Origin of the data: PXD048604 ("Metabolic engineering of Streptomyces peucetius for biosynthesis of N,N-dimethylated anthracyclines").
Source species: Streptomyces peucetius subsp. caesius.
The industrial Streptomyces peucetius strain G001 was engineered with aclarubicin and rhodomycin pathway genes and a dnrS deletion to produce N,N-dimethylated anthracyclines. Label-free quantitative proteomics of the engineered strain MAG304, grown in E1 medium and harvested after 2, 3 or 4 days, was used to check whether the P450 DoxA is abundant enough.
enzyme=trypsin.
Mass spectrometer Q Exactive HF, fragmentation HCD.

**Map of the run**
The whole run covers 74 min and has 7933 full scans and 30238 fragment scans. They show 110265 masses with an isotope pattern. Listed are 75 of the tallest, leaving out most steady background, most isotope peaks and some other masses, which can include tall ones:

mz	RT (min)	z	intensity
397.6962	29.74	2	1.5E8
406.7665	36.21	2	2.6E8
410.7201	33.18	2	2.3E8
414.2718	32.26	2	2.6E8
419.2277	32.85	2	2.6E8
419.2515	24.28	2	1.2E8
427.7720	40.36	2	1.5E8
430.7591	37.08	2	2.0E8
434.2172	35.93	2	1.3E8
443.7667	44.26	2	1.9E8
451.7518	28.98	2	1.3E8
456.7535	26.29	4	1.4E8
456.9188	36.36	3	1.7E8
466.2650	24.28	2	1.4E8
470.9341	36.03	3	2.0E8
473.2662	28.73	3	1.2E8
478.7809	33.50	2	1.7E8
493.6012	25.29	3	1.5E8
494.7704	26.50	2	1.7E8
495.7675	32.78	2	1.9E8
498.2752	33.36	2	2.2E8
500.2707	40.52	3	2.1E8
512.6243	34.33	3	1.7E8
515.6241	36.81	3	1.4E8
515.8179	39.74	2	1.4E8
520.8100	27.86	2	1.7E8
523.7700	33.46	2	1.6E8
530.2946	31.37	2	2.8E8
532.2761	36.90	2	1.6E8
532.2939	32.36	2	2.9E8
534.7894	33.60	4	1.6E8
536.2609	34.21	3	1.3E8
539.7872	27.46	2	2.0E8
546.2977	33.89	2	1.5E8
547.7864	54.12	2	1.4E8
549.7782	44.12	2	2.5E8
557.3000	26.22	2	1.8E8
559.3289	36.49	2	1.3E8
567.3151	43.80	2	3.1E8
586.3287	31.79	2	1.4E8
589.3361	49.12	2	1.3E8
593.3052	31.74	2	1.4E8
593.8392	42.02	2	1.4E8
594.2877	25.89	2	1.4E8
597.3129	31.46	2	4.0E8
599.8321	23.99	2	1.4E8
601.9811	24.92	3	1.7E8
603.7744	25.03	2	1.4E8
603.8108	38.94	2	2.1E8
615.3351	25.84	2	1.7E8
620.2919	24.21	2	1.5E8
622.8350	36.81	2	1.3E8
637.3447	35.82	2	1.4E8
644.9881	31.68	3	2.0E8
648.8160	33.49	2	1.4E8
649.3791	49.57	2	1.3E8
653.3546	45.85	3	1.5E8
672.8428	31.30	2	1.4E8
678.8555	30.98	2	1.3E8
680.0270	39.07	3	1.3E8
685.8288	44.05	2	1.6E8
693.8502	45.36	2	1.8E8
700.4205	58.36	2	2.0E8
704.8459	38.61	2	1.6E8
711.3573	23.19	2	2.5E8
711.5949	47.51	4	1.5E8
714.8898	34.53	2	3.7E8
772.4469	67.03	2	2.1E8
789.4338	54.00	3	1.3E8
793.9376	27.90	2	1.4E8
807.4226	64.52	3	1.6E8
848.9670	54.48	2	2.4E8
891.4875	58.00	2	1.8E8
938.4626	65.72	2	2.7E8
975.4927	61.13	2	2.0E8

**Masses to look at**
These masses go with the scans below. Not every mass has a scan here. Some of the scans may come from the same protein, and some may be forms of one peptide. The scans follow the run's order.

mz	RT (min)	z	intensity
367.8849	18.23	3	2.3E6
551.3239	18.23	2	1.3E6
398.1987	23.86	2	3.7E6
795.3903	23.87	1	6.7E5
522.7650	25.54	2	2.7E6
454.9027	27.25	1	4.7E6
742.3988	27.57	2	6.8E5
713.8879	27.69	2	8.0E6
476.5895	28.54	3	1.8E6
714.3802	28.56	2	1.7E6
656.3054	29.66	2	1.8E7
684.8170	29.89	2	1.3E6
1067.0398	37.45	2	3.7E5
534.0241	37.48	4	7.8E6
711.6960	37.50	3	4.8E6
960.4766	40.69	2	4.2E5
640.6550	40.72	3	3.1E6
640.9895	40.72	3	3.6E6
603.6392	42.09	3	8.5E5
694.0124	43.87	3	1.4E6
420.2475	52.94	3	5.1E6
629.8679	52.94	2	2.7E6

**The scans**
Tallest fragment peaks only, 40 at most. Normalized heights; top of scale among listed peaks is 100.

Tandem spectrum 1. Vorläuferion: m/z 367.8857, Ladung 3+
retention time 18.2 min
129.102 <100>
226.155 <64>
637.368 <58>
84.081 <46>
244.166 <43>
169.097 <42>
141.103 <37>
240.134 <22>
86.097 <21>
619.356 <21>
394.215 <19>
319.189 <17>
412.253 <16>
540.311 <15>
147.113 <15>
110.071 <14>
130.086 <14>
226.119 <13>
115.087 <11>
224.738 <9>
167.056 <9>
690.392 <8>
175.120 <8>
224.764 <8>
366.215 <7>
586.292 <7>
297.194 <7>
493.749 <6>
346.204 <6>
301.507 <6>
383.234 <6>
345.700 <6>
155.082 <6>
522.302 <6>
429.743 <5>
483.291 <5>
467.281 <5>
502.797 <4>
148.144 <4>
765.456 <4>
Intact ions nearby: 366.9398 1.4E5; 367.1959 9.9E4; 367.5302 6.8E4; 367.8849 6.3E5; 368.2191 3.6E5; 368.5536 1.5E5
Potential peptides:
1. PAAPKPGAPAPK (99%)
Source protein: Translation initiation factor IF-2 (infB, A0ABY6IDD9)
Fragment matches:
129.102 <100> [y1-H2O]
226.155 <64> [y2-H2O]
637.368 <58> [y7]
84.081 <46> [K-NH3 immonium]
244.166 <43> [y2]
169.097 <42> [b2]
141.103 <37> [a2]
240.134 <22> [b3]
86.097 <21> [?]
619.356 <21> [b7]
394.215 <19> [?]
319.189 <17> [y7 2+]
412.253 <16> [y4]
540.311 <15> [y6]
147.113 <15> [y1]
110.071 <14> [?]
130.086 <14> [y1-NH3]
226.119 <13> [int. PGA]
115.087 <11> [?]
224.738 <9> [?]
167.056 <9> [?]
690.392 <8> [b8]
175.120 <8> [?]
224.764 <8> [?]
366.215 <7> [?]
586.292 <7> [?]
297.194 <7> [y3-H2O]
493.749 <6> [?]
346.204 <6> [?]
301.507 <6> [?]
383.234 <6> [y8 2+]
345.700 <6> [b8 2+]
155.082 <6> [int. PG]
522.302 <6> [?]
429.743 <5> [b10 2+]
483.291 <5> [y5]
467.281 <5> [y10 2+]
502.797 <4> [y11 2+]
148.144 <4> [?]
765.456 <4> [y8]

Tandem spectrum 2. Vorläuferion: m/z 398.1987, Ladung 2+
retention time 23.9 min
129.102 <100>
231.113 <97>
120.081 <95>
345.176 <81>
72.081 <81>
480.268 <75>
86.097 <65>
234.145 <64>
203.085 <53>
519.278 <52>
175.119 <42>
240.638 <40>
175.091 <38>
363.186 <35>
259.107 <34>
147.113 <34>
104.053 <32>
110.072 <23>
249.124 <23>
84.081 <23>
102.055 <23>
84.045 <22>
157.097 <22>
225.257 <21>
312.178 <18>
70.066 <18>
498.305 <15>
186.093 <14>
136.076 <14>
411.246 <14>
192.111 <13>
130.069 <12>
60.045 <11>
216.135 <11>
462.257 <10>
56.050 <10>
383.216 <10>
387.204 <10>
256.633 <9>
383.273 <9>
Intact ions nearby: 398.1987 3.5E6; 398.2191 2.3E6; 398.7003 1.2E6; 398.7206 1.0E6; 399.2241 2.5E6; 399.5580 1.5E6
Potential peptides:
1. EFGVESK (95%)
Source protein: Translation initiation factor IF-2 (infB, A0ABY6IDD9)
Fragment matches:
129.102 <100> [y1-H2O]
231.113 <97> [?]
120.081 <95> [F immonium]
345.176 <81> [y3-H2O]
72.081 <81> [V immonium]
480.268 <75> [?]
86.097 <65> [?]
234.145 <64> [y2]
203.085 <53> [?]
519.278 <52> [y5]
175.119 <42> [?]
240.638 <40> [?]
175.091 <38> [?]
363.186 <35> [y3]
259.107 <34> [b2-H2O]
147.113 <34> [y1]
104.053 <32> [?]
110.072 <23> [?]
249.124 <23> [a2]
84.081 <23> [K-NH3 immonium]
102.055 <23> [a1]
84.045 <22> [E-H2O immonium]
157.097 <22> [?]
225.257 <21> [?]
312.178 <18> [?]
70.066 <18> [?]
498.305 <15> [?]
186.093 <14> [?]
136.076 <14> [?]
411.246 <14> [?]
192.111 <13> [?]
130.069 <12> [?]
60.045 <11> [S immonium]
216.135 <11> [y2-H2O]
462.257 <10> [y4]
56.050 <10> [?]
383.216 <10> [?]
387.204 <10> [?]
256.633 <9> [?]
383.273 <9> [?]

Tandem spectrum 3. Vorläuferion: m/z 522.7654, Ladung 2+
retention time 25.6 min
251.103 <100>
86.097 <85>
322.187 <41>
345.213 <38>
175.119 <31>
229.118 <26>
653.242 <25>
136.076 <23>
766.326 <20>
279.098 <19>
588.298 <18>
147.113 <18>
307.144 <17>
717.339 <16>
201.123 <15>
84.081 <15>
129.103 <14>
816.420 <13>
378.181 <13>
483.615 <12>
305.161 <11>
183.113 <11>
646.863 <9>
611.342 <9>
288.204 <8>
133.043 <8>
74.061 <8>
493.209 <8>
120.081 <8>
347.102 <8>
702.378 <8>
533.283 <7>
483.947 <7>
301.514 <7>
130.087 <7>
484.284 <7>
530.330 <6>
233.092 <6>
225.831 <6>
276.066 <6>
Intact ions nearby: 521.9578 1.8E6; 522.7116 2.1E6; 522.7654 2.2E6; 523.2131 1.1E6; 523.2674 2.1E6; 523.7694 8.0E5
Potential peptides:
1. IDVEGADPTK (99%)
Source protein: Translation initiation factor IF-2 (infB, A0ABY6IDD9)
Fragment matches:
251.103 <100> [?]
86.097 <85> [L/I immonium]
322.187 <41> [?]
345.213 <38> [y3]
175.119 <31> [?]
229.118 <26> [b2]
653.242 <25> [?]
136.076 <23> [?]
766.326 <20> [?]
279.098 <19> [?]
588.298 <18> [y6]
147.113 <18> [y1]
307.144 <17> [?]
717.339 <16> [y7]
201.123 <15> [a2]
84.081 <15> [K-NH3 immonium]
129.103 <14> [y1-H2O]
816.420 <13> [y8]
378.181 <13> [?]
483.615 <12> [?]
305.161 <11> [?]
183.113 <11> [?]
646.863 <9> [?]
611.342 <9> [?]
288.204 <8> [?]
133.043 <8> [?]
74.061 <8> [T immonium]
493.209 <8> [?]
120.081 <8> [?]
347.102 <8> [?]
702.378 <8> [?]
533.283 <7> [?]
483.947 <7> [?]
301.514 <7> [?]
130.087 <7> [y1-NH3]
484.284 <7> [?]
530.330 <6> [?]
233.092 <6> [?]
225.831 <6> [?]
276.066 <6> [?]
Probable co-eluting peptide: DYLC[+57.0215]DAC[+57.0215]K (2+), giving 279.098 b2 | 307.144 y2 | 378.181 y3 | 493.209 y4 | 653.242 y5 | 766.326 y6

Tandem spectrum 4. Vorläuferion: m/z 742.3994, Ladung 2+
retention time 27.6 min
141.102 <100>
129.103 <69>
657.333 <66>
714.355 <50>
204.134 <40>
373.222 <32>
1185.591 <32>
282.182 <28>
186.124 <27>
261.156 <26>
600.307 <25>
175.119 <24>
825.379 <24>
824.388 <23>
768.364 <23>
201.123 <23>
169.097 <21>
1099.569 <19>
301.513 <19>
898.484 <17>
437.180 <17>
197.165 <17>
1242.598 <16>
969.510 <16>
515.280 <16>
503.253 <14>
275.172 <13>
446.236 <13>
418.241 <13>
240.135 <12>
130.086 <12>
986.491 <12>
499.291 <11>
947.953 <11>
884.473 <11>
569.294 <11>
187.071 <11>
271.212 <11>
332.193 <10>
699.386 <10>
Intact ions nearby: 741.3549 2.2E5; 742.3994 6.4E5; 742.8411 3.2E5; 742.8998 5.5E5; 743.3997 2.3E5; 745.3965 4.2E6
Potential peptides:
1. [+57.0215]-KLTDALQGPGGNAGK (60%)
2. K[+57.0215]LTDALQGPGGNAGK (15%)
3. anything else (25%)
Source protein: Translation initiation factor IF-2 (infB, A0ABY6IDD9), if the peptide is right
Fragment matches (top candidate):
141.102 <100> [?]
129.103 <69> [y1-H2O]
657.333 <66> [y8]
714.355 <50> [?]
204.134 <40> [y2]
373.222 <32> [?]
1185.591 <32> [y13]
282.182 <28> [b2-NH3]
186.124 <27> [b1]
261.156 <26> [?]
600.307 <25> [y7]
175.119 <24> [?]
825.379 <24> [?]
824.388 <23> [?]
768.364 <23> [y9-NH3]
201.123 <23> [?]
169.097 <21> [?]
1099.569 <19> [?]
301.513 <19> [?]
898.484 <17> [y10]
437.180 <17> [?]
197.165 <17> [?]
1242.598 <16> [?]
969.510 <16> [y11]
515.280 <16> [b4]
503.253 <14> [y6]
275.172 <13> [y3]
446.236 <13> [y5]
418.241 <13> [?]
240.135 <12> [?]
130.086 <12> [y1-NH3]
986.491 <12> [?]
499.291 <11> [?]
947.953 <11> [?]
884.473 <11> [b8]
569.294 <11> [b5-NH3]
187.071 <11> [?]
271.212 <11> [a2]
332.193 <10> [?]
699.386 <10> [?]

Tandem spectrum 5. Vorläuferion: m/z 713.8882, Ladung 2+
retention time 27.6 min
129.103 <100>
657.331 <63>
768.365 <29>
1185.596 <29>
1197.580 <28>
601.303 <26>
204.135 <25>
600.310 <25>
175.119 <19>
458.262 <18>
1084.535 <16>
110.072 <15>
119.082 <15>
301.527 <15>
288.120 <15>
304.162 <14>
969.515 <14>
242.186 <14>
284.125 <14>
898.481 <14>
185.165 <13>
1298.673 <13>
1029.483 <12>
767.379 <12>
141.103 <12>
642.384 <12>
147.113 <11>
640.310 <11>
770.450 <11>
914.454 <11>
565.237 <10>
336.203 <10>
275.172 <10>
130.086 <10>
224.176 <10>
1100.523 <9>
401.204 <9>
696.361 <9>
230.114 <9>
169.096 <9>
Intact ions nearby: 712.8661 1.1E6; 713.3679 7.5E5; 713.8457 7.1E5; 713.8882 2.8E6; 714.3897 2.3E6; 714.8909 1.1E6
Potential peptides:
1. KLTDALQGPGGNAGK (99%)
Source protein: Translation initiation factor IF-2 (infB, A0ABY6IDD9)
Fragment matches:
129.103 <100> [y1-H2O]
657.331 <63> [y8]
768.365 <29> [y9-NH3]
1185.596 <29> [y13]
1197.580 <28> [?]
601.303 <26> [?]
204.135 <25> [y2]
600.310 <25> [y7]
175.119 <19> [?]
458.262 <18> [b4]
1084.535 <16> [y12]
110.072 <15> [?]
119.082 <15> [?]
301.527 <15> [?]
288.120 <15> [int. TDA]
304.162 <14> [?]
969.515 <14> [y11]
242.186 <14> [b2]
284.125 <14> [?]
898.481 <14> [y10]
185.165 <13> [?]
1298.673 <13> [y14]
1029.483 <12> [?]
767.379 <12> [?]
141.103 <12> [?]
642.384 <12> [b6]
147.113 <11> [y1]
640.310 <11> [y8-NH3]
770.450 <11> [b7]
914.454 <11> [?]
565.237 <10> [?]
336.203 <10> [?]
275.172 <10> [y3]
130.086 <10> [y1-NH3]
224.176 <10> [b2-H2O]
1100.523 <9> [?]
401.204 <9> [int. LTDA]
696.361 <9> [?]
230.114 <9> [?]
169.096 <9> [?]

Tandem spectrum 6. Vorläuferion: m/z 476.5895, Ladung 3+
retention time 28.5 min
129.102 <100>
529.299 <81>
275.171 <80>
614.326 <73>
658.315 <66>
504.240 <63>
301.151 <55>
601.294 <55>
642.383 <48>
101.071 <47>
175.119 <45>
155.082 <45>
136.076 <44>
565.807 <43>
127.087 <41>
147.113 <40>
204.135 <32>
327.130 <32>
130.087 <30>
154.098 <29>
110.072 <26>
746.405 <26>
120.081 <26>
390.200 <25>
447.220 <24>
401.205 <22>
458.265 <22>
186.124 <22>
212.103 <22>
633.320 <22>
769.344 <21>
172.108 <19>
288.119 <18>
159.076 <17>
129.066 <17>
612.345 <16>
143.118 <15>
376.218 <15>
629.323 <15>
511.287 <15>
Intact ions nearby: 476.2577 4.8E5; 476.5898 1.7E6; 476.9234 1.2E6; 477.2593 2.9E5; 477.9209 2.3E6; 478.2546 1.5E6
Relative to scan 5, this peptide measures about 0.98 Da heavier. Recurring here: that scan's b4, b6, y1, y2 and y3. Shifted by that mass: that scan's y7 to 601.294, y8 to 658.315.
Potential peptides:
1. KLTDALQGPGGN[+0.9840]AGK (98%)
Source protein: Translation initiation factor IF-2 (infB, A0ABY6IDD9)
Fragment matches:
129.102 <100> [y1-H2O]
529.299 <81> [b5]
275.171 <80> [y3]
614.326 <73> [?]
658.315 <66> [y8]
504.240 <63> [y6]
301.151 <55> [y7 2+]
601.294 <55> [y7]
642.383 <48> [b6]
101.071 <47> [Q immonium]
175.119 <45> [?]
155.082 <45> [int. GP]
136.076 <44> [?]
565.807 <43> [?]
127.087 <41> [int. GP-CO]
147.113 <40> [y1]
204.135 <32> [y2]
327.130 <32> [int. PGGN[+0.9840]]
130.087 <30> [y1-NH3]
154.098 <29> [?]
110.072 <26> [?]
746.405 <26> [?]
120.081 <26> [?]
390.200 <25> [y4]
447.220 <24> [y5]
401.205 <22> [int. LTDA]
458.265 <22> [b4]
186.124 <22> [y2-H2O]
212.103 <22> [int. GPG]
633.320 <22> [?]
769.344 <21> [y9-NH3]
172.108 <19> [?]
288.119 <18> [int. TDA]
159.076 <17> [?]
129.066 <17> [int. AG]
612.345 <16> [?]
143.118 <15> [?]
376.218 <15> [?]
629.323 <15> [?]
511.287 <15> [b5-H2O]

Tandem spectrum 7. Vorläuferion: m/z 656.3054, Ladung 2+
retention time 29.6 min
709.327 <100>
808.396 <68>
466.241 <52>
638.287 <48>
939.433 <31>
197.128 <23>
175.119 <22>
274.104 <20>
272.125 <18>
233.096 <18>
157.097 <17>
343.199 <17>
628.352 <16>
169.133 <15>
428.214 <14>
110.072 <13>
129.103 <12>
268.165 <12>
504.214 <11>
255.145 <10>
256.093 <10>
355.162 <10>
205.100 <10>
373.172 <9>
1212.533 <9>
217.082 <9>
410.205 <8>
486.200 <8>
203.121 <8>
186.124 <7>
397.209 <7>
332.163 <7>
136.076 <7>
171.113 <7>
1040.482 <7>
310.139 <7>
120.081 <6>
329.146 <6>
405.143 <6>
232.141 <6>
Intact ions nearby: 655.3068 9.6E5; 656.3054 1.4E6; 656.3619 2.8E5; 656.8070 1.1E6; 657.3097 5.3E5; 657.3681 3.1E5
Potential peptides:
1. VGDTMVAGDAYGR (99%)
Source protein: Translation initiation factor IF-2 (infB, A0ABY6IDD9)
Fragment matches:
709.327 <100> [y7]
808.396 <68> [y8]
466.241 <52> [y4]
638.287 <48> [y6]
939.433 <31> [y9]
197.128 <23> [?]
175.119 <22> [y1]
274.104 <20> [int. GDT]
272.125 <18> [b3]
233.096 <18> [int. TM]
157.097 <17> [b2]
343.199 <17> [?]
628.352 <16> [?]
169.133 <15> [?]
428.214 <14> [?]
110.072 <13> [?]
129.103 <12> [a2]
268.165 <12> [?]
504.214 <11> [b5]
255.145 <10> [?]
256.093 <10> [int. GDT-H2O]
355.162 <10> [?]
205.100 <10> [int. TM-CO]
373.172 <9> [b4]
1212.533 <9> [y12]
217.082 <9> [int. DT]
410.205 <8> [?]
486.200 <8> [b5-H2O]
203.121 <8> [?]
186.124 <7> [?]
397.209 <7> [?]
332.163 <7> [int. TMV]
136.076 <7> [Y immonium]
171.113 <7> [int. VA]
1040.482 <7> [y10]
310.139 <7> [?]
120.081 <6> [?]
329.146 <6> [?]
405.143 <6> [int. GDTM]
232.141 <6> [y2]

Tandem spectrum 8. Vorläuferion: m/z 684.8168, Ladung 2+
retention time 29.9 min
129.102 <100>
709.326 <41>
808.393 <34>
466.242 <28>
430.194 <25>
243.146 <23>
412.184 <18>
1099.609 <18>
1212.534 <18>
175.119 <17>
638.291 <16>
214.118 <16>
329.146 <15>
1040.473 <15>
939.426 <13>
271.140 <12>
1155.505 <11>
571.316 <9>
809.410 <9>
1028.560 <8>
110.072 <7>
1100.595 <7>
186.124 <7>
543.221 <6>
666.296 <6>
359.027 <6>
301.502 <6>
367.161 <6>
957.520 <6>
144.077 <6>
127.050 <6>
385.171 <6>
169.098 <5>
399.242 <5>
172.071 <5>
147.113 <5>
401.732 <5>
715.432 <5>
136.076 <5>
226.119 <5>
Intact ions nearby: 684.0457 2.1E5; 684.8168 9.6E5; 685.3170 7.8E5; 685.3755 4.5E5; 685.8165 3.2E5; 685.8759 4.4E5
Relative to scan 7, this peptide measures about 57.02 Da heavier. Recurring here: scan 7's y1, y4, y6, y7, y8, y9, y10 and y12. Shifted by that mass: that scan's b2 to 214.118, b3 to 329.146, b4 to 430.194.
Potential peptides:
1. [+57.0215]-VGDTMVAGDAYGR (90%)
Source protein: Translation initiation factor IF-2 (infB, A0ABY6IDD9)
Fragment matches:
129.102 <100> [a1]
709.326 <41> [y7]
808.393 <34> [y8]
466.242 <28> [y4]
430.194 <25> [b4]
243.146 <23> [?]
412.184 <18> [b4-H2O]
1099.609 <18> [?]
1212.534 <18> [y12]
175.119 <17> [y1]
638.291 <16> [y6]
214.118 <16> [b2]
329.146 <15> [b3]
1040.473 <15> [y10]
939.426 <13> [y9]
271.140 <12> [?]
1155.505 <11> [y11]
571.316 <9> [?]
809.410 <9> [?]
1028.560 <8> [?]
110.072 <7> [?]
1100.595 <7> [?]
186.124 <7> [a2]
543.221 <6> [b5-H2O]
666.296 <6> [?]
359.027 <6> [?]
301.502 <6> [?]
367.161 <6> [?]
957.520 <6> [?]
144.077 <6> [?]
127.050 <6> [?]
385.171 <6> [?]
169.098 <5> [?]
399.242 <5> [?]
172.071 <5> [?]
147.113 <5> [?]
401.732 <5> [?]
715.432 <5> [?]
136.076 <5> [Y immonium]
226.119 <5> [?]

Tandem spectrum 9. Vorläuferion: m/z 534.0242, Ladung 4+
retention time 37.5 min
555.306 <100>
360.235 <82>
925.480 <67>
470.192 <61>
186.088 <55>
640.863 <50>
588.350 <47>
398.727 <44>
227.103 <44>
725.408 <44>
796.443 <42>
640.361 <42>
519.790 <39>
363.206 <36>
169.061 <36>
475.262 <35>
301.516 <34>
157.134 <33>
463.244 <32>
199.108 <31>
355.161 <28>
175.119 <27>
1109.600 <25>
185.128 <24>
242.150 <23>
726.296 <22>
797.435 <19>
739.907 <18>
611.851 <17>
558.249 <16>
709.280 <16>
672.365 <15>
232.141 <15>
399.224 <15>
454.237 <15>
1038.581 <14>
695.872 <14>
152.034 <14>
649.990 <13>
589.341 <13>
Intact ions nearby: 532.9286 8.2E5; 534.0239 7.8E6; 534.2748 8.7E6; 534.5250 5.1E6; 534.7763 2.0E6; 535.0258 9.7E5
Potential peptides:
1. ANPEQDAQGIAIEAHLDKGR (99%)
Source protein: Translation initiation factor IF-2 (infB, A0ABY6IDD9)
Fragment matches:
555.306 <100> [y10 2+]
360.235 <82> [y3]
925.480 <67> [y8]
470.192 <61> [?]
186.088 <55> [b2]
640.863 <50> [y12 2+ 13C]
588.350 <47> [y5]
398.727 <44> [y7 2+]
227.103 <44> [int. PE]
725.408 <44> [y6]
796.443 <42> [y7]
640.361 <42> [y12 2+]
519.790 <39> [y9 2+]
363.206 <36> [y6 2+]
169.061 <36> [b2-NH3]
475.262 <35> [y4]
301.516 <34> [?]
157.134 <33> [int. IA-CO]
463.244 <32> [y8 2+]
199.108 <31> [int. PE-CO]
355.161 <28> [int. PEQ]
175.119 <27> [y1]
1109.600 <25> [y10]
185.128 <24> [int. IA]
242.150 <23> [int. GIA]
726.296 <22> [b7]
797.435 <19> [y15 2+]
739.907 <18> [y14 2+]
611.851 <17> [y11 2+]
558.249 <16> [?]
709.280 <16> [b7-NH3]
672.365 <15> [?]
232.141 <15> [y2]
399.224 <15> [?]
454.237 <15> [y8-H2O 2+]
1038.581 <14> [y9]
695.872 <14> [y13-NH3 2+]
152.034 <14> [?]
649.990 <13> [y18 3+]
589.341 <13> [?]

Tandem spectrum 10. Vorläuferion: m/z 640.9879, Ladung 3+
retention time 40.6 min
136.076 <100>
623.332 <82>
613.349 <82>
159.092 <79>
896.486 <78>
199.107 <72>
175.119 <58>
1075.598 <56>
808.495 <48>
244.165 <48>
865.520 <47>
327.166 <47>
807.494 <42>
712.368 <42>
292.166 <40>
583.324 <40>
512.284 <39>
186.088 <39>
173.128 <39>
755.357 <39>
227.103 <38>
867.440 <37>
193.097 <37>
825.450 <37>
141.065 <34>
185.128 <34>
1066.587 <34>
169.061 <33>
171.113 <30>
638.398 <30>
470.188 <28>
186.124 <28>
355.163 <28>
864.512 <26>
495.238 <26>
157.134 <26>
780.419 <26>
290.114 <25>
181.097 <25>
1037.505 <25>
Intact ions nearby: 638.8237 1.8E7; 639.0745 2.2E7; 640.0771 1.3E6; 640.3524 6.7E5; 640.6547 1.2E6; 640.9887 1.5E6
Potential peptides:
1. ANPEQDAQGIAIEAHLDK isolated at M+1 (90%)
Source protein: Translation initiation factor IF-2 (infB, A0ABY6IDD9)
Fragment matches:
136.076 <100> [?]
623.332 <82> [?]
613.349 <82> [?]
159.092 <79> [?]
896.486 <78> [y8]
199.107 <72> [?]
175.119 <58> [?]
1075.598 <56> [?]
808.495 <48> [?]
244.165 <48> [?]
865.520 <47> [?]
327.166 <47> [?]
807.494 <42> [?]
712.368 <42> [y6]
292.166 <40> [y5 2+]
583.324 <40> [y5]
512.284 <39> [y4]
186.088 <39> [b2]
173.128 <39> [?]
755.357 <39> [?]
227.103 <38> [?]
867.440 <37> [?]
193.097 <37> [?]
825.450 <37> [y7]
141.065 <34> [?]
185.128 <34> [?]
1066.587 <34> [y10]
169.061 <33> [b2-NH3]
171.113 <30> [?]
638.398 <30> [?]
470.188 <28> [int. PEQD]
186.124 <28> [?]
355.163 <28> [int. PEQ]
864.512 <26> [?]
495.238 <26> [?]
157.134 <26> [?]
780.419 <26> [?]
290.114 <25> [?]
181.097 <25> [?]
1037.505 <25> [?]

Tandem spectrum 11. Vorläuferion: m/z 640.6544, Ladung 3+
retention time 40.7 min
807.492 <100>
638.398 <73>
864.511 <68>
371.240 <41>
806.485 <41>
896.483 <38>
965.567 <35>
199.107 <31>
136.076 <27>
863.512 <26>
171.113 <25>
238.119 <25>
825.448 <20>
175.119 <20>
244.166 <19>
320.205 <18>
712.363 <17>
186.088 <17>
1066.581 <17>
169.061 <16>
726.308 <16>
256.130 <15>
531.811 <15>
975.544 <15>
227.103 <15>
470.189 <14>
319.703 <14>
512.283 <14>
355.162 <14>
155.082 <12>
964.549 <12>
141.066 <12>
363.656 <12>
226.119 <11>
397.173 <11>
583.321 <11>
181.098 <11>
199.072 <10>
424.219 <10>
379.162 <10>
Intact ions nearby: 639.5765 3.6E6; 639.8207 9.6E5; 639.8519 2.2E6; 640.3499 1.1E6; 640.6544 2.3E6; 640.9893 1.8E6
Relative to scan 9, the neutral mass is about 213.13 Da lighter. Recurring here: that scan's b2 and b7. Shifted by that mass: scan 9's y6 to 512.283 (y4 here), y7 to 583.321 (y5 here), y8 to 712.363 (y6 here), y9 to 825.448 (y7 here), y10 to 896.483 (y8 here).
Potential peptides:
1. ANPEQDAQGIAIEAHLDK (90%)
Source protein: Translation initiation factor IF-2 (infB, A0ABY6IDD9)
Fragment matches:
807.492 <100> [?]
638.398 <73> [?]
864.511 <68> [?]
371.240 <41> [?]
806.485 <41> [?]
896.483 <38> [y8]
965.567 <35> [?]
199.107 <31> [?]
136.076 <27> [?]
863.512 <26> [?]
171.113 <25> [?]
238.119 <25> [?]
825.448 <20> [y7]
175.119 <20> [?]
244.166 <19> [?]
320.205 <18> [?]
712.363 <17> [y6]
186.088 <17> [b2]
1066.581 <17> [y10]
169.061 <16> [b2-NH3]
726.308 <16> [b7]
256.130 <15> [?]
531.811 <15> [?]
975.544 <15> [?]
227.103 <15> [?]
470.189 <14> [?]
319.703 <14> [?]
512.283 <14> [y4]
355.162 <14> [?]
155.082 <12> [?]
964.549 <12> [?]
141.066 <12> [?]
363.656 <12> [?]
226.119 <11> [?]
397.173 <11> [?]
583.321 <11> [y5]
181.098 <11> [?]
199.072 <10> [?]
424.219 <10> [?]
379.162 <10> [?]

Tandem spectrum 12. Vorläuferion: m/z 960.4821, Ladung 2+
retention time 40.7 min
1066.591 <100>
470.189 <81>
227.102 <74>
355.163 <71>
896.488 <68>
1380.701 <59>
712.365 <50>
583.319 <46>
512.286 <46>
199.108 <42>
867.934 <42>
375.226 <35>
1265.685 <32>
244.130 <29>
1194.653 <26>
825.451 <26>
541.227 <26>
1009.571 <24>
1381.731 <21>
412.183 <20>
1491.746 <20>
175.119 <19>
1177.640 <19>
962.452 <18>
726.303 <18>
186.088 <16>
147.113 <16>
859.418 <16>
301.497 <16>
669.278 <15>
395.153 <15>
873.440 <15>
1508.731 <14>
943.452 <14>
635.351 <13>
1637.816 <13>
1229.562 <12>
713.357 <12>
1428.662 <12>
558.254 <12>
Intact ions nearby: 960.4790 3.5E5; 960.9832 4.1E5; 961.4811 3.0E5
Same neutral mass as scan 11, in a different charge state and at about the same time. Recurring here: that scan's b2, b7, y4, y5, y6, y7, y8 and y10.
Potential peptides:
1. ANPEQDAQGIAIEAHLDK (99%)
Source protein: Translation initiation factor IF-2 (infB, A0ABY6IDD9)
Fragment matches:
1066.591 <100> [y10]
470.189 <81> [int. PEQD]
227.102 <74> [int. PE]
355.163 <71> [int. PEQ]
896.488 <68> [y8]
1380.701 <59> [y13]
712.365 <50> [y6]
583.319 <46> [y5]
512.286 <46> [y4]
199.108 <42> [int. PE-CO]
867.934 <42> [y16 2+]
375.226 <35> [y3]
1265.685 <32> [y12]
244.130 <29> [y2-H2O]
1194.653 <26> [y11]
825.451 <26> [y7]
541.227 <26> [int. PEQDA]
1009.571 <24> [y9]
1381.731 <21> [?]
412.183 <20> [b4]
1491.746 <20> [y14-NH3]
175.119 <19> [?]
1177.640 <19> [y11-NH3]
962.452 <18> [?]
726.303 <18> [b7]
186.088 <16> [b2]
147.113 <16> [y1]
859.418 <16> [y16-NH3 2+]
301.497 <16> [?]
669.278 <15> [?]
395.153 <15> [b4-NH3]
873.440 <15> [?]
1508.731 <14> [?]
943.452 <14> [?]
635.351 <13> [?]
1637.816 <13> [y15]
1229.562 <12> [?]
713.357 <12> [?]
1428.662 <12> [?]
558.254 <12> [?]

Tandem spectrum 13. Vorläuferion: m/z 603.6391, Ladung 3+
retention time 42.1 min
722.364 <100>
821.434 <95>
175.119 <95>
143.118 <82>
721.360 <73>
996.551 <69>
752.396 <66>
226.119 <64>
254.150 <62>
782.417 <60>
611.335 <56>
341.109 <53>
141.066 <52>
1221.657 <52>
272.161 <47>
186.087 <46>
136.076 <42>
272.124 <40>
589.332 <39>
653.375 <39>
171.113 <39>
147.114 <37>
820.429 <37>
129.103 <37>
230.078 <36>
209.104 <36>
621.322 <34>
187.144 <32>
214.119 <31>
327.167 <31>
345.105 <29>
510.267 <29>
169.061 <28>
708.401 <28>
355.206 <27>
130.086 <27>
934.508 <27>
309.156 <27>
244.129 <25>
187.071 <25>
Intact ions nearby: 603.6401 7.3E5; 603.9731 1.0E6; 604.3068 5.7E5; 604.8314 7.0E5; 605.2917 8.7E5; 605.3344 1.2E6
Potential peptides:
1. ANDGVMPQTIEALNHAK (90%)
Source protein: Translation initiation factor IF-2 (infB, A0ABY6IDD9)
Fragment matches:
722.364 <100> [?]
821.434 <95> [?]
175.119 <95> [?]
143.118 <82> [?]
721.360 <73> [?]
996.551 <69> [y9]
752.396 <66> [?]
226.119 <64> [?]
254.150 <62> [?]
782.417 <60> [y7]
611.335 <56> [y11 2+]
341.109 <53> [b4-NH3]
141.066 <52> [?]
1221.657 <52> [y11]
272.161 <47> [?]
186.087 <46> [b2]
136.076 <42> [?]
272.124 <40> [int. DGV]
589.332 <39> [?]
653.375 <39> [y6]
171.113 <39> [?]
147.114 <37> [y1]
820.429 <37> [?]
129.103 <37> [y1-H2O]
230.078 <36> [?]
209.104 <36> [?]
621.322 <34> [?]
187.144 <32> [?]
214.119 <31> [?]
327.167 <31> [int. PQT]
345.105 <29> [?]
510.267 <29> [?]
169.061 <28> [b2-NH3]
708.401 <28> [?]
355.206 <27> [y3]
130.086 <27> [y1-NH3]
934.508 <27> [?]
309.156 <27> [int. PQT-H2O]
244.129 <25> [?]
187.071 <25> [?]

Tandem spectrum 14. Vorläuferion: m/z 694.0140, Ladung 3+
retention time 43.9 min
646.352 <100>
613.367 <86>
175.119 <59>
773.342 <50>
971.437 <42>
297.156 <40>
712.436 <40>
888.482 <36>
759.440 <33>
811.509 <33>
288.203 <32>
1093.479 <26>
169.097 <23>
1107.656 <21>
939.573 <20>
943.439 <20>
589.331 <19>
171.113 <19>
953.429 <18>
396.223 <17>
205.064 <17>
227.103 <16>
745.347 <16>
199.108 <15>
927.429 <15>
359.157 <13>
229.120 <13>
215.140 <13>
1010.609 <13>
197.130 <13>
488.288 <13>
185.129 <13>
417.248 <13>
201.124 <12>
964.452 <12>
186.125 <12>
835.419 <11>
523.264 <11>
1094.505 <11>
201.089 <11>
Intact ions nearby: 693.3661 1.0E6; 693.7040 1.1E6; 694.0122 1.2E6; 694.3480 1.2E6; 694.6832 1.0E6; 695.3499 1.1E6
Potential peptides:
1. GM[+15.9949]LKPEYEEVELGTAEIR (99%)
Source protein: Translation initiation factor IF-2 (infB, A0ABY6IDD9)
Fragment matches:
646.352 <100> [y6]
613.367 <86> [?]
175.119 <59> [y1]
773.342 <50> [?]
971.437 <42> [?]
297.156 <40> [?]
712.436 <40> [?]
888.482 <36> [y8]
759.440 <33> [y7]
811.509 <33> [?]
288.203 <32> [y2]
1093.479 <26> [b9]
169.097 <23> [?]
1107.656 <21> [?]
939.573 <20> [?]
943.439 <20> [?]
589.331 <19> [y5]
171.113 <19> [?]
953.429 <18> [?]
396.223 <17> [?]
205.064 <17> [b2]
227.103 <16> [?]
745.347 <16> [?]
199.108 <15> [?]
927.429 <15> [?]
359.157 <13> [int. GTAE]
229.120 <13> [?]
215.140 <13> [?]
1010.609 <13> [?]
197.130 <13> [?]
488.288 <13> [y4]
185.129 <13> [?]
417.248 <13> [y3]
201.124 <12> [?]
964.452 <12> [b8]
186.125 <12> [?]
835.419 <11> [?]
523.264 <11> [?]
1094.505 <11> [?]
201.089 <11> [?]

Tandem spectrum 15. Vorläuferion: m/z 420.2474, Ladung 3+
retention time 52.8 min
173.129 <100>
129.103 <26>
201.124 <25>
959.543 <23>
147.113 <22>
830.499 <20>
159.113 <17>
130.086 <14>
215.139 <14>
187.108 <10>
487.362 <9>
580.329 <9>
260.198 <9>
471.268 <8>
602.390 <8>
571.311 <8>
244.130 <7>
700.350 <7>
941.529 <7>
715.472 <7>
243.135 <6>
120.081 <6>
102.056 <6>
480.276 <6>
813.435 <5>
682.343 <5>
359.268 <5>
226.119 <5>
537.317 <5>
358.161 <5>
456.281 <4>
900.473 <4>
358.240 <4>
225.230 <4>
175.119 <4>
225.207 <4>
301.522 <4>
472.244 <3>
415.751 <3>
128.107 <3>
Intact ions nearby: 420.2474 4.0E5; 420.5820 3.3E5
Potential peptides:
1. VSLEDLDKVLK (99%)
Source protein: Translation initiation factor IF-2 (infB, A0ABY6IDD9)
Fragment matches:
173.129 <100> [int. SL-CO]
129.103 <26> [y1-H2O]
201.124 <25> [int. SL]
959.543 <23> [y8]
147.113 <22> [y1]
830.499 <20> [y7]
159.113 <17> [a2]
130.086 <14> [y1-NH3]
215.139 <14> [int. LE-CO]
187.108 <10> [b2]
487.362 <9> [y4]
580.329 <9> [y10 2+]
260.198 <9> [y2]
471.268 <8> [y8-H2O 2+]
602.390 <8> [y5]
571.311 <8> [?]
244.130 <7> [int. DK]
700.350 <7> [?]
941.529 <7> [y8-H2O]
715.472 <7> [y6]
243.135 <6> [int. LE]
120.081 <6> [?]
102.056 <6> [E immonium]
480.276 <6> [y8 2+]
813.435 <5> [?]
682.343 <5> [?]
359.268 <5> [y3]
226.119 <5> [?]
537.317 <5> [?]
358.161 <5> [int. LED]
456.281 <4> [int. LDKV]
900.473 <4> [b8]
358.240 <4> [y6 2+]
225.230 <4> [?]
175.119 <4> [?]
225.207 <4> [?]
301.522 <4> [?]
472.244 <3> [int. DLDK]
415.751 <3> [y7 2+]
128.107 <3> [?]

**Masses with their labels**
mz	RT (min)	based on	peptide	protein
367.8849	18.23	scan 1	PAAPKPGAPAPK	infB
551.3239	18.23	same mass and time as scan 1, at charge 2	PAAPKPGAPAPK	infB
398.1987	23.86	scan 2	EFGVESK	infB
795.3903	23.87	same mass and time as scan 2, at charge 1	EFGVESK	infB
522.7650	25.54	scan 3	IDVEGADPTK	infB
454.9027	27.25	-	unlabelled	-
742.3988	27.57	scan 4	[+57.0215]-KLTDALQGPGGNAGK (uncertain)	infB, if the peptide is right
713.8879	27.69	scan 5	KLTDALQGPGGNAGK	infB
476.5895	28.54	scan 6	KLTDALQGPGGN[+0.9840]AGK	infB
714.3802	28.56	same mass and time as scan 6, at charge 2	KLTDALQGPGGN[+0.9840]AGK	infB
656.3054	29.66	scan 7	VGDTMVAGDAYGR	infB
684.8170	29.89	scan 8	[+57.0215]-VGDTMVAGDAYGR	infB
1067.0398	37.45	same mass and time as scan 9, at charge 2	ANPEQDAQGIAIEAHLDKGR	infB
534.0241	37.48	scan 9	ANPEQDAQGIAIEAHLDKGR	infB
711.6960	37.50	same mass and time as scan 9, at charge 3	ANPEQDAQGIAIEAHLDKGR	infB
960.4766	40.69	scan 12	ANPEQDAQGIAIEAHLDK	infB
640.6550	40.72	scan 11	ANPEQDAQGIAIEAHLDK	infB
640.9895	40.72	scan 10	ANPEQDAQGIAIEAHLDK isolated at M+1	infB
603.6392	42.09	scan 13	ANDGVMPQTIEALNHAK	infB
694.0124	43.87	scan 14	GM[+15.9949]LKPEYEEVELGTAEIR	infB
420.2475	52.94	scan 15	VSLEDLDKVLK	infB
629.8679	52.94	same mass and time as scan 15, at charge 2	VSLEDLDKVLK	infB

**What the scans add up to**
- Scans 1, 2, 3, 5, 6, 7, 8, 9, 10, 11, 12, 13, 14 and 15: 10 peptides of Translation initiation factor IF-2 (infB, A0ABY6IDD9). These scans cover residues 12-18, 45-59, 86-97, 604-620, 633-642, 693-712, 727-739, 807-817 and 920-937 of its 1025 residues. Scan 4 may belong here too.